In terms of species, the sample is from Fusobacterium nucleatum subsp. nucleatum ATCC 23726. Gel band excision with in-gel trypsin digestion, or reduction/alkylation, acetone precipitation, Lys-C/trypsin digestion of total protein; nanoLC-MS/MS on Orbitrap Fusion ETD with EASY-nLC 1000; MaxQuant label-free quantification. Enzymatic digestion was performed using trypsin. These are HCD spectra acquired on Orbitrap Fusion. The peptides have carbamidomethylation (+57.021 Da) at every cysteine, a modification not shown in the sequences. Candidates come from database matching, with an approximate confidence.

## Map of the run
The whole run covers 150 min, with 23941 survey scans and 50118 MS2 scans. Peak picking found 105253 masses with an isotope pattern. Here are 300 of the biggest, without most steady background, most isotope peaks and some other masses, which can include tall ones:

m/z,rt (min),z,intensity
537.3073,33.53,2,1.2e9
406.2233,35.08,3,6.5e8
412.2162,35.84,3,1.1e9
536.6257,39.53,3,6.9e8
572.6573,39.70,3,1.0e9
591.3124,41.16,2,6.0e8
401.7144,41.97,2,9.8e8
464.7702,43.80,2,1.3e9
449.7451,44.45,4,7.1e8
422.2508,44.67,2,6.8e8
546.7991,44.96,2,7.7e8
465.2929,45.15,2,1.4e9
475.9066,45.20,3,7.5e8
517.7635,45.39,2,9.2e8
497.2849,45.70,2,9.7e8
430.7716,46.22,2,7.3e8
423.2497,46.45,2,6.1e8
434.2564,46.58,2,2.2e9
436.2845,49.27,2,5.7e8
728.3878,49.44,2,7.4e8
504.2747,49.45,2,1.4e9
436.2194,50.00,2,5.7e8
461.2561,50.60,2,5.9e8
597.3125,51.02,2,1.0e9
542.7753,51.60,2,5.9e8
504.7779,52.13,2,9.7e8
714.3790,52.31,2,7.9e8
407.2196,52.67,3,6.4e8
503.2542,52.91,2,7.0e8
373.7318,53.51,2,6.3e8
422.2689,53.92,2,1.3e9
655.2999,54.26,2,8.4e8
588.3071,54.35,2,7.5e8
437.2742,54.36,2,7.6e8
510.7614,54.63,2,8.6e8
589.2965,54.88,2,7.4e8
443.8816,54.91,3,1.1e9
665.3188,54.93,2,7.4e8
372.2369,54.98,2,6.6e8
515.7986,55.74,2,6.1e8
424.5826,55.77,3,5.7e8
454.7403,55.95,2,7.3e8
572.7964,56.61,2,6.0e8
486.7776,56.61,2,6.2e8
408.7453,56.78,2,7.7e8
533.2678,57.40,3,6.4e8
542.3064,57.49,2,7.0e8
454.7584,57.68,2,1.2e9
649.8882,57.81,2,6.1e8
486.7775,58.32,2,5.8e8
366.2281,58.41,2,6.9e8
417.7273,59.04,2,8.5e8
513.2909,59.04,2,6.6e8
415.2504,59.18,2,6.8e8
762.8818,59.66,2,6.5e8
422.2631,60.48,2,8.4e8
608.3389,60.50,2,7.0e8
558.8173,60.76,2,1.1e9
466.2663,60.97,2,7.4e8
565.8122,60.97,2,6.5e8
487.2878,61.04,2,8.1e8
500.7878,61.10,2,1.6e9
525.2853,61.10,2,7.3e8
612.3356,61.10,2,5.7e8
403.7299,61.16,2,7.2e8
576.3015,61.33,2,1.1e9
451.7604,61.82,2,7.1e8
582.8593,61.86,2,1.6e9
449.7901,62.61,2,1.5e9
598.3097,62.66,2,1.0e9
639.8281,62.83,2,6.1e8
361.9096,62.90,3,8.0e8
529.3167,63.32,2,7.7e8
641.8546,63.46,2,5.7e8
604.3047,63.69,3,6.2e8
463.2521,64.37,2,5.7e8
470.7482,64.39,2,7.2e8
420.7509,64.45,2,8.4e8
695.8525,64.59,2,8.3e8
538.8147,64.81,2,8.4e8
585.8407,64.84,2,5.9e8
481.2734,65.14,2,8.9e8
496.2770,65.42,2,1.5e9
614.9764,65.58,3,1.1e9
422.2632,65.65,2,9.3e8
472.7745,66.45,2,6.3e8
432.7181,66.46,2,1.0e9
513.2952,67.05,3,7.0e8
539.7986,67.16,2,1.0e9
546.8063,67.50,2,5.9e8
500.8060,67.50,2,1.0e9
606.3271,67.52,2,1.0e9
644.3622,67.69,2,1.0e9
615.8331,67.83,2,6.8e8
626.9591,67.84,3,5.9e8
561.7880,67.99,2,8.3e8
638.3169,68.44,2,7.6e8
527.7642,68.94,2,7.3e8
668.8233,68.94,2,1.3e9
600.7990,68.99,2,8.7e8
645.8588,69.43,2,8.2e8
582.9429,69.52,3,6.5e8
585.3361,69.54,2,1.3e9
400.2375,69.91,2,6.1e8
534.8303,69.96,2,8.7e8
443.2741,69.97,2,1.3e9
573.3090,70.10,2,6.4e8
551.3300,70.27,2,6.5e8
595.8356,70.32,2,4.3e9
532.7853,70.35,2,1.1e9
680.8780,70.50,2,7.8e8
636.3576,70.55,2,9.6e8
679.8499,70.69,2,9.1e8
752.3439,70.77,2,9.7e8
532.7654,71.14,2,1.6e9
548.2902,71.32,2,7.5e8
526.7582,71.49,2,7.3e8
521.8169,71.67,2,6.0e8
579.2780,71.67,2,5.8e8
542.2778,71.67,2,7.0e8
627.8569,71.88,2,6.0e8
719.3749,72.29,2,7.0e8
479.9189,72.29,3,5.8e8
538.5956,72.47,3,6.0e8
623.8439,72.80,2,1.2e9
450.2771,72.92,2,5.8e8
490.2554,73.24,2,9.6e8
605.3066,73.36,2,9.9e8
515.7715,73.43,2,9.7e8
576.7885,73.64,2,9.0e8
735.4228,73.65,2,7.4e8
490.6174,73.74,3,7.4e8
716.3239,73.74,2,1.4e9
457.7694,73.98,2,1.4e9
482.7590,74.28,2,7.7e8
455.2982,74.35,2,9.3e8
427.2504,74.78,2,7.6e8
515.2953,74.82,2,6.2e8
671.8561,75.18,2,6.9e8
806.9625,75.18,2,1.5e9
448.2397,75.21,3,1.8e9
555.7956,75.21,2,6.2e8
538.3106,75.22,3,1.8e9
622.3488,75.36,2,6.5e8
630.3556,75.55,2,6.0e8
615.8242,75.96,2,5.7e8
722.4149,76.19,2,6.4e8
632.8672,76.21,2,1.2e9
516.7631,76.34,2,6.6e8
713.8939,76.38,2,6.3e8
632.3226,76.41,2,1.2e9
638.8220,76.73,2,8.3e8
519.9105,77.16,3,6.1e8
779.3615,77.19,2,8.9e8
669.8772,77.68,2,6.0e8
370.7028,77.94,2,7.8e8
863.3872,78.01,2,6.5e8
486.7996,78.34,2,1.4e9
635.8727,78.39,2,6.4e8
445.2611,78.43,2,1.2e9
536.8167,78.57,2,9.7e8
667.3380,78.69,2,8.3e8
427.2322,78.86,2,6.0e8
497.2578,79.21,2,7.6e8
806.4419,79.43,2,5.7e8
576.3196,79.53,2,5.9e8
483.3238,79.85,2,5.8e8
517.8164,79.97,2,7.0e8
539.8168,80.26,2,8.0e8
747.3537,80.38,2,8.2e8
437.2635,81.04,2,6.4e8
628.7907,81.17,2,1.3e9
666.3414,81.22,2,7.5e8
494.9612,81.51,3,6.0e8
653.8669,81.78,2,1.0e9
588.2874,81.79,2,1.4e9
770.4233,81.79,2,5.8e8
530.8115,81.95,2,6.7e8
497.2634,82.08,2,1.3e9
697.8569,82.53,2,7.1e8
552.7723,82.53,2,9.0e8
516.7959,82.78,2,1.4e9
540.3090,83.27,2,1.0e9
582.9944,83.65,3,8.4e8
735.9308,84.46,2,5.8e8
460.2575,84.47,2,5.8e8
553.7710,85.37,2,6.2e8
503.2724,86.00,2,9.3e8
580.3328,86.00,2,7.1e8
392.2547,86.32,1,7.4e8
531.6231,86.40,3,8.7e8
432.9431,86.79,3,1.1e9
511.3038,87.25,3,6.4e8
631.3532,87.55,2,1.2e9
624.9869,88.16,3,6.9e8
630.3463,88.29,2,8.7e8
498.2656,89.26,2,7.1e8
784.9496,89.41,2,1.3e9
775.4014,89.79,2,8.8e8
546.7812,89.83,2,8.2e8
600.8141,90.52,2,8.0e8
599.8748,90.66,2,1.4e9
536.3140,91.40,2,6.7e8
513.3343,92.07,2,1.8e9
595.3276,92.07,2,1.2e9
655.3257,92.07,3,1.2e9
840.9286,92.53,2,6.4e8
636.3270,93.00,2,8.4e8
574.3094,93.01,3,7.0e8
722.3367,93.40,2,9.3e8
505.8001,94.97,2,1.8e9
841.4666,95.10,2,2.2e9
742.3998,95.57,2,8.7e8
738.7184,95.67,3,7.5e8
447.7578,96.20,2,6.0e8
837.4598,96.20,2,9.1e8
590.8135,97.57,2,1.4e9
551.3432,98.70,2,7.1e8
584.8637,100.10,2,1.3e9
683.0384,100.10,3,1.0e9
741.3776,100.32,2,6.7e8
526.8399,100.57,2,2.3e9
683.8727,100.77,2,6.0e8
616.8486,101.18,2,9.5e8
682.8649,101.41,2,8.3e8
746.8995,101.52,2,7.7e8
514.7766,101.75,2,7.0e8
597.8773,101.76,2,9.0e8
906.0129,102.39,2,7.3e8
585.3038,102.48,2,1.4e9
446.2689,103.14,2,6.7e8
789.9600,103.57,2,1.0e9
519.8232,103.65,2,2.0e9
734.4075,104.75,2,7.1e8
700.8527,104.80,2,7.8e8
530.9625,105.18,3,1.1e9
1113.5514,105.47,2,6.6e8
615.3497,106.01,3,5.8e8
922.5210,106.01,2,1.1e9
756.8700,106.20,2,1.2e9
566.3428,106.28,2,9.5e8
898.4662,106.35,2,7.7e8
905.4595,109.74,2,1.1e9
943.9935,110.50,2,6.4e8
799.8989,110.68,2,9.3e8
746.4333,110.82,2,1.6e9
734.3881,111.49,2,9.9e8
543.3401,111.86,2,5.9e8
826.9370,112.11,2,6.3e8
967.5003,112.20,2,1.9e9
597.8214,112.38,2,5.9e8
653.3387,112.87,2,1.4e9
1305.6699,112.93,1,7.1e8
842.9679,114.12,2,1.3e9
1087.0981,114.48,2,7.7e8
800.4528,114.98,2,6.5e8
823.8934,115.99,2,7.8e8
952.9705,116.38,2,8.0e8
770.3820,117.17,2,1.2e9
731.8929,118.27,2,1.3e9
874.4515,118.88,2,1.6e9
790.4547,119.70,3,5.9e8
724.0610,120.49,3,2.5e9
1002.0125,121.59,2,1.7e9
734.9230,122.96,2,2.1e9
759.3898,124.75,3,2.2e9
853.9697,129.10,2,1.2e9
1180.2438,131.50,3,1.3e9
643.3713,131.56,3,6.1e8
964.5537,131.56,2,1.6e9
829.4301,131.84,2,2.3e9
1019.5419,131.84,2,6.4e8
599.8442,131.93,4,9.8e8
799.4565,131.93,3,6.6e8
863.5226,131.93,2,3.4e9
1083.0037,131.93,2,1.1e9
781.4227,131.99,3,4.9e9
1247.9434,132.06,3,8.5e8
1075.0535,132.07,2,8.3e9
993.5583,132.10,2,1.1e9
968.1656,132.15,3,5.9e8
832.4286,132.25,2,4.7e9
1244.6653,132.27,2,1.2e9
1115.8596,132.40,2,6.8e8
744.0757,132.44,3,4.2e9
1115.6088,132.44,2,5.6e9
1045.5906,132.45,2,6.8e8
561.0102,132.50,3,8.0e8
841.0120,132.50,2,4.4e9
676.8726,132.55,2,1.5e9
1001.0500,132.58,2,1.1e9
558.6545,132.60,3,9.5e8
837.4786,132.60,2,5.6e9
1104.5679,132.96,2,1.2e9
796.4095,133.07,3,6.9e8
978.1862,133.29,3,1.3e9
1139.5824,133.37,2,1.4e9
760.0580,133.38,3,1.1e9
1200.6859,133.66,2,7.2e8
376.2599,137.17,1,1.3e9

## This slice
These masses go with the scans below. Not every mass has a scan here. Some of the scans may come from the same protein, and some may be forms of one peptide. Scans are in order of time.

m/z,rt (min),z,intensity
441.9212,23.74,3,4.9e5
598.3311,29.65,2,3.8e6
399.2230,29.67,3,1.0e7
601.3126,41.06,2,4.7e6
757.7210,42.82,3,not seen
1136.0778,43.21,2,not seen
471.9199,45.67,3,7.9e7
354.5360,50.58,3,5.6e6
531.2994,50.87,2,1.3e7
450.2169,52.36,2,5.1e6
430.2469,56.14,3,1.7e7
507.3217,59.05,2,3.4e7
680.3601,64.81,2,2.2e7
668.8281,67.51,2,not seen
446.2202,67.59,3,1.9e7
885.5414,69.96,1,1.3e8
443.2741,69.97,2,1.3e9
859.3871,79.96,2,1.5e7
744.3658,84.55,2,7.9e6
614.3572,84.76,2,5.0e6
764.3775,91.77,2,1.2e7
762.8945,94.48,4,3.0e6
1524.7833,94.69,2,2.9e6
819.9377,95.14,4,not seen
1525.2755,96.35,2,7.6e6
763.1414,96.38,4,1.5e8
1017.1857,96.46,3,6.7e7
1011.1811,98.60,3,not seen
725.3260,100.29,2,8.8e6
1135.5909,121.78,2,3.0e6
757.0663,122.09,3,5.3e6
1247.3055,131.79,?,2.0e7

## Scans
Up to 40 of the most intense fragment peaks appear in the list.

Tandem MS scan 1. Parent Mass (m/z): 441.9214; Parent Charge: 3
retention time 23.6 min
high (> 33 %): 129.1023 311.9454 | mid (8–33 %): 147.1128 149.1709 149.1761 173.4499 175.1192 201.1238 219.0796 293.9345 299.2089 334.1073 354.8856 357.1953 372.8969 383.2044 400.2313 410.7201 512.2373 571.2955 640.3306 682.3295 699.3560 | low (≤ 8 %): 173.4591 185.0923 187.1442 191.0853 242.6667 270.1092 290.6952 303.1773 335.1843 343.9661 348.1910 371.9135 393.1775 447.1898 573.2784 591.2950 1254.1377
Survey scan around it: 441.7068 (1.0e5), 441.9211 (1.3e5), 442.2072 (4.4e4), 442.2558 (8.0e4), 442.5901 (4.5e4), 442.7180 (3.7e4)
ID: KKSPALQGNPQR 99%
Marked peaks: b2²⁺ at 129.10, y5 at 571.30, y3 at 400.23, y6-NH3 at 682.33, y6 at 699.36, y1 at 175.12, y3-NH3 at 383.20, y2 at 303.18

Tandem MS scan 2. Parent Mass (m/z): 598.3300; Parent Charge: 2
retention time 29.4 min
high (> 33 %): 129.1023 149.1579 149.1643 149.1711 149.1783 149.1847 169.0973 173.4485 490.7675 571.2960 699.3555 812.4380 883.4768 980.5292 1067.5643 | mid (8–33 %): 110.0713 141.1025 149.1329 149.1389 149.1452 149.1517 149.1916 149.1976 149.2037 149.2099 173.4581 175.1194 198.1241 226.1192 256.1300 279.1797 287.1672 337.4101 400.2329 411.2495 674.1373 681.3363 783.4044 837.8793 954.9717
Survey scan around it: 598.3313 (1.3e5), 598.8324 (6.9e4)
Compared with scan 1, this peptide measures about 128.10 Da lighter. The peaks in common include scan 1's y1, y3, y5 and y6.
ID: KSPALQGNPQR 99%
Marked peaks: y9 at 980.53, y7 at 812.44, y5 at 571.30, y9²⁺ at 490.77, y6 at 699.36, y8 at 883.48, y10 at 1067.56, y3 at 400.23, y1 at 175.12, int. SPA at 256.13, b2-H2O at 198.12

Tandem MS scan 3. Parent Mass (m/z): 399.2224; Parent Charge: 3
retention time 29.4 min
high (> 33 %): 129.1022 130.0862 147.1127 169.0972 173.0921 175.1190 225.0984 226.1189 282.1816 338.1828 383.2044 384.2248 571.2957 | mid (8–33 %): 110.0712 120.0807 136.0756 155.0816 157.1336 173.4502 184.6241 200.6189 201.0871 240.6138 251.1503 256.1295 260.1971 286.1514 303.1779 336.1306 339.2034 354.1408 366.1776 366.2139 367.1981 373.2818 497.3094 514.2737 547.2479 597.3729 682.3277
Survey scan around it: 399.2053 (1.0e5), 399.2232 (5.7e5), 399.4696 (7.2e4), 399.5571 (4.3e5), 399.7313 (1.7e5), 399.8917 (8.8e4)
Compared with scan 1, this peptide measures about 128.10 Da lighter. The peaks in common include scan 1's y1, y2 and y5.
ID: KSPALQGNPQR 99%
Marked peaks: y1 at 175.12, y5 at 571.30, b4 at 384.22, y3-NH3 at 383.20, int. PAL at 282.18, y3²⁺ at 200.62, int. SPA at 256.13, y5²⁺ at 286.15, y2 at 303.18, y6-NH3 at 682.33, b5 at 497.31, y4 at 514.27, b4-NH3 at 367.20, b4-H2O at 366.21

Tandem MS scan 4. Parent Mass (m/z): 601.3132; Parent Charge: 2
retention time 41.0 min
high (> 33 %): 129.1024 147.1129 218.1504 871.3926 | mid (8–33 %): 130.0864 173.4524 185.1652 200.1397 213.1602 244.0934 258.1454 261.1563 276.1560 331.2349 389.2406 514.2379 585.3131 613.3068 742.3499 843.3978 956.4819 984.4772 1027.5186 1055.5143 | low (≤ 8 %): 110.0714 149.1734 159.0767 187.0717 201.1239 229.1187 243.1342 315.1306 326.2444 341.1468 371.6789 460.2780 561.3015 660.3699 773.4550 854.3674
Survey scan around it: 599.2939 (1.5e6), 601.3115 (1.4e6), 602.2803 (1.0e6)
ID: NRENVEELAK 98%
Marked peaks: b7 at 871.39, y1-H2O at 129.10, y1 at 147.11, y2 at 218.15, b6 at 742.35, b8 at 984.48, y1-NH3 at 130.09, a9 at 1027.52, b9 at 1055.51, b5 at 613.31, a8 at 956.48, a7 at 843.40, y3 at 331.23, b4 at 514.24, a5 at 585.31, y2-H2O at 200.14, int. EL at 243.13, int. VE at 229.12, y4 at 460.28, y2-NH3 at 201.12, b7-NH3 at 854.37, b6²⁺ at 371.68
Probable co-eluting peptide: GEGAILVNKDGK, charge 2, m/z 600.83; its peaks: b2 at 187.07, b3 at 244.09, b4 at 315.13, y5 at 561.30, y6 at 660.37, y7 at 773.46

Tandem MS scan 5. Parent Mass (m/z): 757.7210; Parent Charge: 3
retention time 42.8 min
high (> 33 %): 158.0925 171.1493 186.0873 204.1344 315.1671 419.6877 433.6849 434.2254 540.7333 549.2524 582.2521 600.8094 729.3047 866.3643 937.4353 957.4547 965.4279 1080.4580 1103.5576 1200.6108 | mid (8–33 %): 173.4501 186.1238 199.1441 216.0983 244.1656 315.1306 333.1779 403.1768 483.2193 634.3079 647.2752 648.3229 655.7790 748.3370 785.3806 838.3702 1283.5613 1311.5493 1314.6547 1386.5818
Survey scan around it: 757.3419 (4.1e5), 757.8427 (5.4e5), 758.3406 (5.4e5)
ID: VVNTTQTNVNPPTSSTEEKPK 90%
Marked peaks: y11 at 1200.61, y11²⁺ at 600.81, a2 at 171.15, y10 at 1103.56, y2 at 244.17, b2 at 199.14, y12 at 1314.65

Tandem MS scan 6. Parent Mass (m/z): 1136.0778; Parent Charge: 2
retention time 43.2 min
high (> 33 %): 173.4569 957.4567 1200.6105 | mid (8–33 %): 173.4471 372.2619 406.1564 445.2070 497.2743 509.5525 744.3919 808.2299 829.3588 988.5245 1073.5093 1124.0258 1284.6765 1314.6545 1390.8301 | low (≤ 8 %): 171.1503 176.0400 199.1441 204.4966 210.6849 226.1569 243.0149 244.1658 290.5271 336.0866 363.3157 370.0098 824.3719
The same neutral mass as scan 5, at another charge and at about the same time. Shared peaks include that scan's b2, y2, y11 and y12.
ID: VVNTTQTNVNPPTSSTEEKPK 90%
Marked peaks: y11 at 1200.61, y12 at 1314.65, b5-H2O at 497.27, y3 at 372.26, int. NTTQ at 445.21, b7 at 744.39, y2 at 244.17, b2 at 199.14, a2 at 171.15, y2-H2O at 226.16

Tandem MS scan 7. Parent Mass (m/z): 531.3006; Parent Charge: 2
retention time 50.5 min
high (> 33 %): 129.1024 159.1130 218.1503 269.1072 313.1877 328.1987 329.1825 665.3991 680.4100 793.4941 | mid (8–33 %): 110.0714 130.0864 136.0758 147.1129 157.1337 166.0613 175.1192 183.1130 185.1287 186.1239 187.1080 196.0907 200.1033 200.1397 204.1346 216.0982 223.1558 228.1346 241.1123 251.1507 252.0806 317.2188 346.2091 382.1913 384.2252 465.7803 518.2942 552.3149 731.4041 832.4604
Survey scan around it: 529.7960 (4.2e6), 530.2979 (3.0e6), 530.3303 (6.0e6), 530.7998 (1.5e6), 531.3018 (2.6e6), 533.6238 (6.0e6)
ID: MHITLYRK 98%
Marked peaks: b2 at 269.11, y6 at 793.49, y5 at 680.41, y1-H2O at 129.10, immonium H at 110.07, y1 at 147.11, a2 at 241.11, y7²⁺ at 465.78, b3 at 382.19, y1-NH3 at 130.09, immonium Y at 136.08

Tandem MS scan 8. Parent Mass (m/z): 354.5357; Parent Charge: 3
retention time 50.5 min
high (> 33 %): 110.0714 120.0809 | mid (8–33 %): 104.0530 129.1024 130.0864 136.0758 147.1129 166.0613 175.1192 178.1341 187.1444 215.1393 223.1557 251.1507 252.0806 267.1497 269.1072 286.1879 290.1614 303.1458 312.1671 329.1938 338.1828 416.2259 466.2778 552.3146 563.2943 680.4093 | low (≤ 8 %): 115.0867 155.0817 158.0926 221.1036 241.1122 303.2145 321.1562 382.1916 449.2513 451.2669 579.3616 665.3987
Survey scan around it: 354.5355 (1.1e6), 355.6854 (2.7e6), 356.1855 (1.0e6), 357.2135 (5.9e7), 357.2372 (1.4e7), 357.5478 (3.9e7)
The same neutral mass as scan 7, in a different charge state and at about the same time. Recurring here: scan 7's b2, b3, y1 and y5.
ID: MHITLYRK 99%
Marked peaks: immonium H at 110.07, y1-H2O at 129.10, b2 at 269.11, immonium Y at 136.08, y1 at 147.11, y3 at 466.28, immonium M at 104.05, y1-NH3 at 130.09, y5 at 680.41, y2-NH3 at 286.19, y3-NH3 at 449.25, y4 at 579.36, b3 at 382.19, a2 at 241.11, y2 at 303.21

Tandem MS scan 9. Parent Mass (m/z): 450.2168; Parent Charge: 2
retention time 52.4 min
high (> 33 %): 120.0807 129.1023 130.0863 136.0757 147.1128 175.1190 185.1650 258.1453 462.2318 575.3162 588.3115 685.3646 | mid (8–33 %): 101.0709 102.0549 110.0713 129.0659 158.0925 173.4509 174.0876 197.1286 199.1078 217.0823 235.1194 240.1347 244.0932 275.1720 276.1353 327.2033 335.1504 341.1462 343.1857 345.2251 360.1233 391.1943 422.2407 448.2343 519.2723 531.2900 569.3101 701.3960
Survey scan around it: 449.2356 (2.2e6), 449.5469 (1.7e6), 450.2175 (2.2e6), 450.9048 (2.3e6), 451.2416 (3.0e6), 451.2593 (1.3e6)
ID: NSEFFQK 95%
Marked peaks: y1-H2O at 129.10, immonium F at 120.08, y1-NH3 at 130.09, y1 at 147.11, y2-NH3 at 258.15, y3 at 422.24, y4 at 569.31, immonium E at 102.05, immonium Q at 101.07, y2 at 275.17, a2 at 174.09

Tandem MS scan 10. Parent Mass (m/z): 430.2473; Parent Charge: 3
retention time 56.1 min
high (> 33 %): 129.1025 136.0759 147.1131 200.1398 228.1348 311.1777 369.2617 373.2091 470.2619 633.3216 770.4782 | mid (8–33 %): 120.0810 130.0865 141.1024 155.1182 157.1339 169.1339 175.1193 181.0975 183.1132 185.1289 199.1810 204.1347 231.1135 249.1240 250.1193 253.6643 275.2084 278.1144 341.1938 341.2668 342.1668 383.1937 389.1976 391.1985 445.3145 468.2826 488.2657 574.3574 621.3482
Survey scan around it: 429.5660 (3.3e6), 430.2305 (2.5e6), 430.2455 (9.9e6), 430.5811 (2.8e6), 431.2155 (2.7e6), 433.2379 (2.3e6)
ID: INYQPVEGLKK 99%
Marked peaks: y1-H2O at 129.10, immonium Y at 136.08, a2 at 200.14, y7 at 770.48, b2 at 228.13, y1 at 147.11, y2 at 275.21, y5 at 574.36, y1-NH3 at 130.09, y4 at 445.31, int. PVEG at 383.19, b3 at 391.20

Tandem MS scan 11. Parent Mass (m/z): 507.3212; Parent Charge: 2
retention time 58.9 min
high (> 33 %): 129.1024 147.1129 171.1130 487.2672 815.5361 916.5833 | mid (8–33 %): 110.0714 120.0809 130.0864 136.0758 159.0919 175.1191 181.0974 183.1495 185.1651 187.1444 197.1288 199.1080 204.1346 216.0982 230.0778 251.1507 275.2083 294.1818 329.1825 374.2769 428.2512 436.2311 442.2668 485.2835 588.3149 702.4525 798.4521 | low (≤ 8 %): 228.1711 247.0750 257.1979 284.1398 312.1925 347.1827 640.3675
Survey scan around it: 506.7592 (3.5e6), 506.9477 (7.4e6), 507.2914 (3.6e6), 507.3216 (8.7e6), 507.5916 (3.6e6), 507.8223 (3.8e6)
ID: PTLSQLVKK 99%
Marked peaks: y1-H2O at 129.10, a2 at 171.11, y1 at 147.11, y7 at 815.54, y8 at 916.58, b2 at 199.11, int. LSQ at 329.18, y6 at 702.45, b3-H2O at 294.18, y2 at 275.21, b2-H2O at 181.10, y1-NH3 at 130.09, int. SQ at 216.10, y3 at 374.28, int. LSQL at 442.27, int. SQLV at 428.25, y2-H2O at 257.20, b6 at 640.37, b3 at 312.19, int. VK at 228.17

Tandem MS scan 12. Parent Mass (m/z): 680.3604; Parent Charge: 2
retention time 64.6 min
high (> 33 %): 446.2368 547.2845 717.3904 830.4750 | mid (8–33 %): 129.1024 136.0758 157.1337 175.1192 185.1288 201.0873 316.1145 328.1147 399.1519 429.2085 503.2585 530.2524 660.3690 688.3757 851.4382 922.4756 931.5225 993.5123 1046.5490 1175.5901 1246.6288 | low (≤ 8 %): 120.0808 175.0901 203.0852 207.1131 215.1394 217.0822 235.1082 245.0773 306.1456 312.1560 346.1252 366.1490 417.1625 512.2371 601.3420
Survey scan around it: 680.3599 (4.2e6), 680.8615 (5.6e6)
ID: IAEDTLGITPSSR 99%
Marked peaks: y7 at 717.39, y5 at 547.28, y8 at 830.48, y4 at 446.24, b2 at 185.13, y9 at 931.52, a2 at 157.13, y10 at 1046.55, y6 at 660.37, y4-NH3 at 429.21, y11 at 1175.59, y1 at 175.12, int. EDT-H2O at 328.11, y12 at 1246.63, int. AE at 201.09, int. AED at 316.11, b5-H2O at 512.24, int. AEDT at 417.16, int. TL at 215.14, int. EDT at 346.13, int. ED at 245.08, int. DT at 217.08

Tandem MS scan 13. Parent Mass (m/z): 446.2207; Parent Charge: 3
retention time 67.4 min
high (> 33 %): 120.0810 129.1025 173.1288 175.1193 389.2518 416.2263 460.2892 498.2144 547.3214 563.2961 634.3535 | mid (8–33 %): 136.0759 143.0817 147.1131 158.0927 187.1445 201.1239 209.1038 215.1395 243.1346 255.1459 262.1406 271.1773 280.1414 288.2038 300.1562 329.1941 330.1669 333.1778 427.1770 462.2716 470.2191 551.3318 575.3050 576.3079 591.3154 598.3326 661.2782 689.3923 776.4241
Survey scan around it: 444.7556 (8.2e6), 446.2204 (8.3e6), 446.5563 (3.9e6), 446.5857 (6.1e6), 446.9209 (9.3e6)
ID: SMAHAYLFSGPR 99%
Marked peaks: immonium F at 120.08, y4 at 416.23, y1 at 175.12, b5 at 498.21, y5 at 563.30, b6 at 661.28, y2-NH3 at 255.15, y3 at 329.19, immonium Y at 136.08, b4 at 427.18, a5 at 470.22, y1-NH3 at 158.09, int. AHA at 280.14

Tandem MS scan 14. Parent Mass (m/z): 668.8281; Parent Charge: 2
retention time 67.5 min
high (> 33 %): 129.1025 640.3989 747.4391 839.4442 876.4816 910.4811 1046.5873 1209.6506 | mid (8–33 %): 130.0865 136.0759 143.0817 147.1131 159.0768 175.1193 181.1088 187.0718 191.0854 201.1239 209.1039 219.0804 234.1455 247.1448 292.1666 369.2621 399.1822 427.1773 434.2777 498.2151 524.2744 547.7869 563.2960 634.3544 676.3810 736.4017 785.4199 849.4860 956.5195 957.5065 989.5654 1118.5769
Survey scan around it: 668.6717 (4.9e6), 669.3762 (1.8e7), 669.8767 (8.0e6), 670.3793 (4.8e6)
The same neutral mass as scan 13, at another charge and at about the same time. Shared peaks include scan 13's b4, b5, y1 and y5.
ID: SMAHAYLFSGPR 99%
Marked peaks: y8 at 910.48, y7 at 839.44, y1 at 175.12, immonium Y at 136.08, y6 at 676.38, y9²⁺ at 524.27, a2 at 191.09, y5 at 563.30, b4 at 427.18, b2 at 219.08, a4 at 399.18, y10 at 1118.58, b5 at 498.22
Probable co-eluting peptide: KYGIELSSATIR, charge 2, m/z 669.38; its peaks: b2 at 292.17, y6 at 634.35, y7 at 747.44, y8 at 876.48, y9 at 989.57, y10 at 1046.59, y11 at 1209.65

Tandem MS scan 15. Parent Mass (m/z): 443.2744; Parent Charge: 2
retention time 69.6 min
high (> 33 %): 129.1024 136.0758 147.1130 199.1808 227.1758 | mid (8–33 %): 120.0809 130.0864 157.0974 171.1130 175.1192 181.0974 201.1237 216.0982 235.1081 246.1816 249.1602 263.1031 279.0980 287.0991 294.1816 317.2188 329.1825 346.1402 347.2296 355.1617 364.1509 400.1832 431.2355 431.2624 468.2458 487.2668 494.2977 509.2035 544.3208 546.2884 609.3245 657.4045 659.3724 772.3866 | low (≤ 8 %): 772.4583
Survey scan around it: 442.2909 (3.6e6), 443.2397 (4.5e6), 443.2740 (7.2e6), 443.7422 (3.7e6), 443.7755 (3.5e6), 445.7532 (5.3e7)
ID: LLLDNGLK 90%
Marked peaks: a2 at 199.18, y1 at 147.11, b2 at 227.18, y1-H2O at 129.10, y6 at 659.37, y1-NH3 at 130.09, y4 at 431.26, y5 at 546.29, int. DNG at 287.10, int. LDNG at 400.18, y3 at 317.22, b6-NH3 at 609.32, y7 at 772.46

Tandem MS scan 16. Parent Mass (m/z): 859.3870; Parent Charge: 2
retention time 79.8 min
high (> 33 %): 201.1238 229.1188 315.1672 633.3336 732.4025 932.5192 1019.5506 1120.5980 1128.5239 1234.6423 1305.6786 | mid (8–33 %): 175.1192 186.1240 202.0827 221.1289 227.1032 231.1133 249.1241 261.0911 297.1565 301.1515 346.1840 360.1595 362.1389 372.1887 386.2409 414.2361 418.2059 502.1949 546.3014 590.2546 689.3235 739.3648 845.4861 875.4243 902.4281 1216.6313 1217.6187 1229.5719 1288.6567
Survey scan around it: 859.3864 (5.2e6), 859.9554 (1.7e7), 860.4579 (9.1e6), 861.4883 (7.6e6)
ID: DLMETPEYSQEFTK 90%
Marked peaks: a2 at 201.12, y9 at 1128.52, b2 at 229.12, y6 at 739.36, y7 at 902.43, b5 at 590.25, b3 at 360.16, y10 at 1229.57, int. MET at 362.14
Probable co-eluting peptide: LSNVANTSSIVSSLGNR, charge 2, m/z 859.96; its peaks: y1 at 175.12, b3 at 315.17, y3 at 346.18, b4 at 414.24, y5 at 546.30, y6 at 633.33, y7 at 732.40, y8 at 845.49, y9 at 932.52, y10 at 1019.55, y11 at 1120.60, y12 at 1234.64, y13 at 1305.68

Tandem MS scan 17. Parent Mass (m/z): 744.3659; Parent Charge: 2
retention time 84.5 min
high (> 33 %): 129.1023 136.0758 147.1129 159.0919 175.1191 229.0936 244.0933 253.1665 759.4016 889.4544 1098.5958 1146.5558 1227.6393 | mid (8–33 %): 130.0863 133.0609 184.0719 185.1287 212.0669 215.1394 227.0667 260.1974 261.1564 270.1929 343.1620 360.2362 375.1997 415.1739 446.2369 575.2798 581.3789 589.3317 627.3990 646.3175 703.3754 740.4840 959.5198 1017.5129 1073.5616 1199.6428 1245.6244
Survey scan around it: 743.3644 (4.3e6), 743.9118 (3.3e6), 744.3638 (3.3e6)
ID: NNWNSILAEANNK 99%
Marked peaks: y1-H2O at 129.10, y1 at 147.11, b2 at 229.09, y7 at 759.40, immonium W at 159.09, y6 at 646.32, y1-NH3 at 130.09, y4 at 446.24, b2-NH3 at 212.07, y5 at 575.28, y3 at 375.20, b3 at 415.17, y9 at 959.52, y2 at 261.16, y10 at 1073.56
Probable co-eluting peptide: DQVEQWNSVLDR, charge 2, m/z 744.86; its peaks: y1 at 175.12, b2 at 244.09, b3 at 343.16, y5 at 589.33, y6 at 703.38, y7 at 889.45, y8 at 1017.51, y9 at 1146.56, y10 at 1245.62

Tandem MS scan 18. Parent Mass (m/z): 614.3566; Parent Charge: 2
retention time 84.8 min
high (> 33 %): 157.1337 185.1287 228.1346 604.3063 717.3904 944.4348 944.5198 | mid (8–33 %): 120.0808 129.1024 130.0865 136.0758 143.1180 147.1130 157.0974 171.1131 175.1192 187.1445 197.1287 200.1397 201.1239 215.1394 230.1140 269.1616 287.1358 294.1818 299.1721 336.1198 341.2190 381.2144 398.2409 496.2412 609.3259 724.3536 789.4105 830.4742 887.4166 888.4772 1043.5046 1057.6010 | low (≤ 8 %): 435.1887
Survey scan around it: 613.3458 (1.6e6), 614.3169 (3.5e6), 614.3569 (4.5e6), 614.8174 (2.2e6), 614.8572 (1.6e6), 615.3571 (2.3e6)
ID: VAINLISQVDR 99%
Marked peaks: y5 at 604.31, y6 at 717.39, y8 at 944.52, y1 at 175.12, b4-NH3 at 381.21, y7 at 830.47, b2 at 171.11, a2 at 143.12, y9 at 1057.60, int. AIN at 299.17, b4 at 398.24
Probable co-eluting peptide: AIVGYDIDSFK, charge 2, m/z 614.32; its peaks: y1 at 147.11, b2 at 185.13, y2 at 294.18, b4 at 341.22, y4 at 496.24, y5 at 609.33, y6 at 724.35, y7 at 887.42, y8 at 944.43, y9 at 1043.50

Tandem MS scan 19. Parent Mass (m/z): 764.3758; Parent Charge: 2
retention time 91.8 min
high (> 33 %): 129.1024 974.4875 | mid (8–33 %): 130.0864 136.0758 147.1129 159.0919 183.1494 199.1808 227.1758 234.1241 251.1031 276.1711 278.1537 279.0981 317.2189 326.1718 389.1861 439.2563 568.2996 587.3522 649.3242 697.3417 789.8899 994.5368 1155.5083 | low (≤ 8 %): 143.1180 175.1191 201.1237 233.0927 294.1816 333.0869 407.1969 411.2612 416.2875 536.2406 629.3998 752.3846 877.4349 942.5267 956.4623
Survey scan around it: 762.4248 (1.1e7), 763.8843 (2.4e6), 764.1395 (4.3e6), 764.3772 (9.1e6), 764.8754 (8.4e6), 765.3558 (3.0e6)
ID: YDFKPLDLEEMK 99%
Marked peaks: y1-H2O at 129.10, y8 at 974.49, b2 at 279.10, int. PLD at 326.17, y1 at 147.11, immonium Y at 136.08, int. PLDLEE at 697.34, y2 at 278.15, y1-NH3 at 130.09, int. PLDLE at 568.30, a2 at 251.10, y5 at 649.32, y3-H2O at 389.19, int. PLDL at 439.26, y4 at 536.24, y7 at 877.43, y3 at 407.20

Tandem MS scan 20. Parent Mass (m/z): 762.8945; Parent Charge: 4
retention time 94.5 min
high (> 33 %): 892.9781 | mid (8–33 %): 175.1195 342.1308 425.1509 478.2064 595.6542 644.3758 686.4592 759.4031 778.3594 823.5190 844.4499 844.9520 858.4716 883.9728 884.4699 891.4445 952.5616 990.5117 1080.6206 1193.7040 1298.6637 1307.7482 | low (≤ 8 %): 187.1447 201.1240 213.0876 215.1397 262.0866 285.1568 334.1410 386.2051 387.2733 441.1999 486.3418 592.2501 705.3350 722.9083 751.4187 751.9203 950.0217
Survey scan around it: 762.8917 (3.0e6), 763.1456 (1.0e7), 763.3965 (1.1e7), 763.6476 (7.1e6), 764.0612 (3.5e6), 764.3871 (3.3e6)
ID: LTNGIEVTCYIPGEGHNLQEHSIVLVR 99%
Marked peaks: y16²⁺ at 892.98, y16-NH3²⁺ at 884.47, y7 at 823.52, y9 at 1080.62, y1 at 175.12, y6 at 686.46, y8 at 952.56, y11 at 1307.75, y16³⁺ at 595.65, y10 at 1193.70, y15²⁺ 13C at 844.95, y16-H2O²⁺ at 883.97, int. TCY at 425.15, int. PGEGH at 478.21, y15²⁺ at 844.45, int. TC at 262.09, b2 at 215.14, b4 at 386.21, y4 at 486.34, int. NGI at 285.16, y13²⁺ 13C at 751.92, y13²⁺ at 751.42, a2 at 187.14, y3 at 387.27, y12²⁺ at 722.91, int. PGEGHN at 592.25, int. VT at 201.12

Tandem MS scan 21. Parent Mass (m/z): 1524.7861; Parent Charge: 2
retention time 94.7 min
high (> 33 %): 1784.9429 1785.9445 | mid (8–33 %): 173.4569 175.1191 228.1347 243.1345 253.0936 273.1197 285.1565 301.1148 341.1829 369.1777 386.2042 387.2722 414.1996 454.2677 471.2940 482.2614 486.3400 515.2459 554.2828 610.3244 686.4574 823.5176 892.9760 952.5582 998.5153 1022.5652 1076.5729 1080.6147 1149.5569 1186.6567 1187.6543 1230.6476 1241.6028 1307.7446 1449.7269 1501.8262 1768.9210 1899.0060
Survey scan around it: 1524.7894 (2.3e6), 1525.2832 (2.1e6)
The same neutral mass as scan 20, in a different charge state and at about the same time. Shared peaks include scan 20's y3, y4, y6, y7, y8, y9, y11 and y16²⁺.
ID: LTNGIEVTCYIPGEGHNLQEHSIVLVR 90%
Marked peaks: y16 13C at 1785.94, y16 at 1784.94, y16²⁺ at 892.98, y7 at 823.52, y1 at 175.12, b4 at 386.20, y13 at 1501.83, y11 at 1307.74, y8 at 952.56, y6 at 686.46, y3 at 387.27, int. NGIE at 414.20, y9 at 1080.61, int. TNG at 273.12, int. NL at 228.13, b6-H2O at 610.32, int. NGI at 285.16, b4-NH3 at 369.18, b5-NH3 at 482.26, int. IE at 243.13, y4 at 486.34

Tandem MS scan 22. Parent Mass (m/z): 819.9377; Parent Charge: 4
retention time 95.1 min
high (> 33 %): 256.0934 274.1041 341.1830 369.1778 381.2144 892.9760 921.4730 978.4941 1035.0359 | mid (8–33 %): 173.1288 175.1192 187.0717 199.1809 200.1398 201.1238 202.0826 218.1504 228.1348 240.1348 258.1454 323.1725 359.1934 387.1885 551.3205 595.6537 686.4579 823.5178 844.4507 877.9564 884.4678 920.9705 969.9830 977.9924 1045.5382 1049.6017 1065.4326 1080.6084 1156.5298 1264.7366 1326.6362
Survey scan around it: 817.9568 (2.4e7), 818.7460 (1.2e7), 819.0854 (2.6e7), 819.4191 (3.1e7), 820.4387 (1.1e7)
ID: VKLTNGIEVTCYIPGEGHNLQEHSIVLVR via the M+1 peak 50% / VKLTN[Deamidated]GIEVTCYIPGEGHNLQEHSIVLVR 5% / something else 45%
Either deamidation, or the instrument picked a heavier isotope.
Marked peaks (first sequence): y16²⁺ at 892.98, y16-NH3²⁺ at 884.47, y16³⁺ at 595.65, y7 at 823.52, y6 at 686.46, y15²⁺ at 844.45, y1 at 175.12

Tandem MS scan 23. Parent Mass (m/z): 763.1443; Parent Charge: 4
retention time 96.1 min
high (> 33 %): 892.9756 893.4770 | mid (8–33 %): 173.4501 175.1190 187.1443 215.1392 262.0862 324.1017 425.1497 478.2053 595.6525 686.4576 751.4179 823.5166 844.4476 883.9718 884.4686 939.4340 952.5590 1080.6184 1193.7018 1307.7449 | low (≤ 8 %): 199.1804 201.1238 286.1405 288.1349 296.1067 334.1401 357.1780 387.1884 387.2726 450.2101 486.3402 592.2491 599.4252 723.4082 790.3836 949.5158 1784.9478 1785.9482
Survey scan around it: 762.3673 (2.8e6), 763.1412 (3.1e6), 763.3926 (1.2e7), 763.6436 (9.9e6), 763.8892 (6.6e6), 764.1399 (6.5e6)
Compared with scan 21, this peptide measures about 0.99 Da heavier. Shared peaks include that scan's y4, y6, y7, y8, y9, y11, y16 and y16²⁺. Shifted by that mass: that scan's b4 to 387.19.
ID: LTN[Deamidated]GIEVTCYIPGEGHNLQEHSIVLVR 85% / LTNGIEVTCYIPGEGHNLQEHSIVLVR via the M+1 peak 10%
Either deamidation, or the instrument picked a heavier isotope.
Marked peaks (first sequence): y16²⁺ 13C at 893.48, y16²⁺ at 892.98, y9 at 1080.62, y16-NH3²⁺ at 884.47, a2 at 187.14, y7 at 823.52, y6 at 686.46, b2 at 215.14, y8 at 952.56, y11 at 1307.74, y1 at 175.12, int. PGEGH at 478.21, int. TCY at 425.15, y10 at 1193.70, y15²⁺ at 844.45, y13²⁺ at 751.42, y16³⁺ at 595.65, int. TC at 262.09, int. CY at 324.10, y16-H2O²⁺ at 883.97, b4 at 387.19, y17²⁺ at 949.52, int. PGEGHN at 592.25, y3 at 387.27, y16 13C at 1785.95, int. N[Deamidated]GI at 286.14, y5 at 599.43, y4 at 486.34, int. CY-CO at 296.11, int. VT at 201.12, y16 at 1784.95

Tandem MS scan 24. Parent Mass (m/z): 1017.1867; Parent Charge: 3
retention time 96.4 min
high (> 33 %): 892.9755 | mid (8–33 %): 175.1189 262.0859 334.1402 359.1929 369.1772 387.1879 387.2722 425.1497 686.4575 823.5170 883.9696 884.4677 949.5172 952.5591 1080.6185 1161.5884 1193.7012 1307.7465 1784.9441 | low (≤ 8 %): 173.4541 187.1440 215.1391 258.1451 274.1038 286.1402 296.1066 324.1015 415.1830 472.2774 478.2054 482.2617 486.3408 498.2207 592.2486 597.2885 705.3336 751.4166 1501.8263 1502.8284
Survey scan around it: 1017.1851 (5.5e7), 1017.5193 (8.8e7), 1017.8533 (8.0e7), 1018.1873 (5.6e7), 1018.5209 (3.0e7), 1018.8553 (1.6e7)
Same neutral mass as scan 23, at another charge and at about the same time. Recurring here: that scan's y8, y9, y10, y11, y13²⁺, y16, y16²⁺ and y17²⁺.
ID: LTN[Deamidated]GIEVTCYIPGEGHNLQEHSIVLVR 95%
Marked peaks: y16²⁺ at 892.98, y16 at 1784.94, y16-NH3²⁺ at 884.47, y7 at 823.52, int. TCY at 425.15, y9 at 1080.62, y10 at 1193.70, y8 at 952.56, y1 at 175.12, y11 at 1307.75, int. TC at 262.09, y6 at 686.46, b4 at 387.19, y17²⁺ at 949.52, b4-H2O at 369.18, a4 at 359.19, y3 at 387.27, y20²⁺ at 1161.59, y16-H2O²⁺ at 883.97, y13²⁺ at 751.42, int. N[Deamidated]GIE at 415.18, int. PGEGH at 478.21, a2 at 187.14, int. N[Deamidated]GI at 286.14, b2 at 215.14, int. PGEGHN at 592.25, int. CY at 324.10, y4 at 486.34, b5-H2O at 482.26, y13 13C at 1502.83, y13 at 1501.83, int. CY-CO at 296.11, int. TN[Deamidated]G at 274.10

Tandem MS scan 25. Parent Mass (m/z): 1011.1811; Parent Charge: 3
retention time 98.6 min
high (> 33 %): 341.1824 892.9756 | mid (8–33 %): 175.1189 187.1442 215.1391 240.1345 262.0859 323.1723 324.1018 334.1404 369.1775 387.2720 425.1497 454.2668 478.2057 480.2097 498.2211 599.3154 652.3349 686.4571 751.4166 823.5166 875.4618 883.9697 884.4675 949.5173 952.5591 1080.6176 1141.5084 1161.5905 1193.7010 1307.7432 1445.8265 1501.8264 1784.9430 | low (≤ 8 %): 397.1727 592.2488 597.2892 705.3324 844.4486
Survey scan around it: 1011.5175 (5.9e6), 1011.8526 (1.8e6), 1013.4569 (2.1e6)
Compared with scan 20, the neutral mass is about 17.03 Da lighter. The peaks in common include that scan's y7, y8, y9, y10, y11, y13²⁺, y15²⁺ and y16²⁺. Moved by the same mass: that scan's b4 to 369.18.
ID: LTN[Ammonia-loss]GIEVTCYIPGEGHNLQEHSIVLVR 70% / something else 30%
Marked peaks: y16²⁺ at 892.98, a4 at 341.18, y16 at 1784.94, y16-NH3²⁺ at 884.47, int. TCY at 425.15, b4 at 369.18, y11 at 1307.74, y1 at 175.12, b2 at 215.14, y7 at 823.52, y9 at 1080.62, y8 at 952.56, int. TC at 262.09, y6 at 686.46, y10 at 1193.70, y16-H2O²⁺ at 883.97, a2 at 187.14, int. CY at 324.10, y17²⁺ at 949.52, y3 at 387.27, y13²⁺ at 751.42, y20²⁺ at 1161.59, int. PGEGH at 478.21, y13 at 1501.83, y15²⁺ at 844.45, int. N[Ammonia-loss]GIE at 397.17, int. PGEGHN at 592.25

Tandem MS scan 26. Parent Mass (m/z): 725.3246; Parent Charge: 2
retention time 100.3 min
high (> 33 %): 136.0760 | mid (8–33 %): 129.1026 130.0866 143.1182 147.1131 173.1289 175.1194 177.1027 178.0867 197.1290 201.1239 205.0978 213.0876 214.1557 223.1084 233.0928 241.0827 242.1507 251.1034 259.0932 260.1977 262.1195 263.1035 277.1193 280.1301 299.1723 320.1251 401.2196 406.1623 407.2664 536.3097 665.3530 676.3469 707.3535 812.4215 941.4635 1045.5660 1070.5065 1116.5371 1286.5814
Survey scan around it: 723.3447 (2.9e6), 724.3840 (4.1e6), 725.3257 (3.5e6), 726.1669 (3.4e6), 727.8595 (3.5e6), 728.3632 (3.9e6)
ID: YSEEEFEEFLK 99%
Marked peaks: immonium Y at 136.08, a2 at 223.11, y1-H2O at 129.10, int. EEF at 406.16, y1 at 147.11, int. EE at 259.09, y3 at 407.27, int. EF at 277.12, y2 at 260.20, y6 at 812.42, b2-H2O at 233.09, y1-NH3 at 130.09, y4 at 536.31, y5 at 665.35, int. EE-H2O at 241.08, y7 at 941.46, b2 at 251.10, y8 at 1070.51, y10 at 1286.58

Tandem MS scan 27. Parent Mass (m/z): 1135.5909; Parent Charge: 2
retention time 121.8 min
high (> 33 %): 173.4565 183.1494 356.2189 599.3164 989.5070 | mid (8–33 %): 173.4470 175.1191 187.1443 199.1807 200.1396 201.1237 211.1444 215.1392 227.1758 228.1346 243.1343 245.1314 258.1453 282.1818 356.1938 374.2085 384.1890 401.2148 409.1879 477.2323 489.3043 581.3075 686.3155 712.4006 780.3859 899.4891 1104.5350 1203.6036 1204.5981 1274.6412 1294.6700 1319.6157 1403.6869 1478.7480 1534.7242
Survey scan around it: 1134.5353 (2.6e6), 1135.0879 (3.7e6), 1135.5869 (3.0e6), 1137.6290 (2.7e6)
ID: TLEEPPAHVMFILATTELEK via the M+1 peak 15% / ILEAKNFIGNSRM[Oxidation]AIEFSGR via the M+1 peak 15% / something else 70%
Different peptides fit this precursor.
Marked peaks (first sequence): b2 at 215.14, a2 at 187.14, y2-H2O at 258.15, b13 at 1478.75

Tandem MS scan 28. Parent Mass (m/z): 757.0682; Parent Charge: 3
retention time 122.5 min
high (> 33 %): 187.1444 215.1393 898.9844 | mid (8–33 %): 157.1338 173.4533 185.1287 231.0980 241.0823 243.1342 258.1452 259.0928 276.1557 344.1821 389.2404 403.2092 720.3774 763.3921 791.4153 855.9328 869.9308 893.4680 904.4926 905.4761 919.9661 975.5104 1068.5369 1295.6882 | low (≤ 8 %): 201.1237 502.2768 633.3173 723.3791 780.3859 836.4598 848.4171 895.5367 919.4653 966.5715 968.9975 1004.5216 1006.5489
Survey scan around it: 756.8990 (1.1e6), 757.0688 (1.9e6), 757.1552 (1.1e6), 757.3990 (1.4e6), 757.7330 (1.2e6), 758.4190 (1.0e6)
ID: TLEEPPAHVMFILATTELEK 90%
Marked peaks: a2 at 187.14, b2 at 215.14, y16²⁺ at 898.98, y7 at 791.42, int. LA at 185.13, y8 at 904.49, y2-H2O at 258.15, y11 at 1295.69, int. LE at 243.13, int. LA-CO at 157.13, int. TE at 231.10, int. EE at 259.09, y6 at 720.38, int. PPAH at 403.21, y3 at 389.24, y2 at 276.16, b3 at 344.18, int. EE-H2O at 241.08, y19³⁺ at 723.38, int. PPAHV at 502.28, int. PPAHVM at 633.32

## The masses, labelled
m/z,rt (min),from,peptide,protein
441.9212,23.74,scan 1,KKSPALQGNPQR,rpsL
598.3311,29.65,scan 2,KSPALQGNPQR,rpsL
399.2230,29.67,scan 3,KSPALQGNPQR,rpsL
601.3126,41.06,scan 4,NRENVEELAK,sun
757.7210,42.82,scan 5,VVNTTQTNVNPPTSSTEEKPK,dnaX
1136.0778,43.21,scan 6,VVNTTQTNVNPPTSSTEEKPK,dnaX
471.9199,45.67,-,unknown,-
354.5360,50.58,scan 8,MHITLYRK,dnaX
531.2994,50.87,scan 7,MHITLYRK,dnaX
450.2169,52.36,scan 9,NSEFFQK,dnaX
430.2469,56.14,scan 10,INYQPVEGLKK,dnaX
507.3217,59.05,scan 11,PTLSQLVKK,rpsL
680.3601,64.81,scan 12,IAEDTLGITPSSR,dnaX
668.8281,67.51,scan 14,SMAHAYLFSGPR,dnaX
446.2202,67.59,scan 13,SMAHAYLFSGPR,dnaX
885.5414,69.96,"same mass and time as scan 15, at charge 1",LLLDNGLK,Ankyrin repeat protein (D5RC48)
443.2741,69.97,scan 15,LLLDNGLK,Ankyrin repeat protein (D5RC48)
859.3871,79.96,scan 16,DLMETPEYSQEFTK,dnaX
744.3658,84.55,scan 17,NNWNSILAEANNK,dnaX
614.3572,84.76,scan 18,VAINLISQVDR,sun
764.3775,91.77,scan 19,YDFKPLDLEEMK,dnaX
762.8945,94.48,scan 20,LTNGIEVTCYIPGEGHNLQEHSIVLVR,rpsL
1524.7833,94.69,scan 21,LTNGIEVTCYIPGEGHNLQEHSIVLVR,rpsL
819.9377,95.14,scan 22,VKLTNGIEVTCYIPGEGHNLQEHSIVLVR via the M+1 peak (uncertain),"rpsL, if the peptide is right"
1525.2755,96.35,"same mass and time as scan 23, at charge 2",LTN[Deamidated]GIEVTCYIPGEGHNLQEHSIVLVR,rpsL
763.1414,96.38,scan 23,LTN[Deamidated]GIEVTCYIPGEGHNLQEHSIVLVR,rpsL
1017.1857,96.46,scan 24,LTN[Deamidated]GIEVTCYIPGEGHNLQEHSIVLVR,rpsL
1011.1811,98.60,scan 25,LTN[Ammonia-loss]GIEVTCYIPGEGHNLQEHSIVLVR (uncertain),"rpsL, if the peptide is right"
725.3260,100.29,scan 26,YSEEEFEEFLK,sun
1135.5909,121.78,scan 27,TLEEPPAHVMFILATTELEK via the M+1 peak (only a guess),"dnaX, if the peptide is right"
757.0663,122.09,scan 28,TLEEPPAHVMFILATTELEK,dnaX
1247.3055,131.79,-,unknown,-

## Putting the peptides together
- Scans 1, 2, 3, 11, 20, 21, 23 and 24: 4 peptides of Small ribosomal subunit protein uS12 (rpsL, Q8RIL9). These scans cover residues 2-10, 19-30 and 57-83 of its 122 residues. Scans 22 and 25 may belong here too.
- Scans 4, 18 and 26: 3 peptides of 16S rRNA (cytosine(967)-C(5))-methyltransferase (sun, D5RA81). These scans cover residues 6-16, 181-191 and 337-346 of its 435 residues.
- Scans 5, 6, 7, 8, 9, 10, 12, 13, 14, 16, 17, 19 and 28: 10 peptides of DNA polymerase III subunit gamma/tau (dnaX, D5RCU7). These scans cover residues 1-8, 35-46, 111-121, 142-161, 173-184, 237-249, 346-366, 382-394, 428-441 and 469-475 of its 484 residues. Scan 27 may belong here too.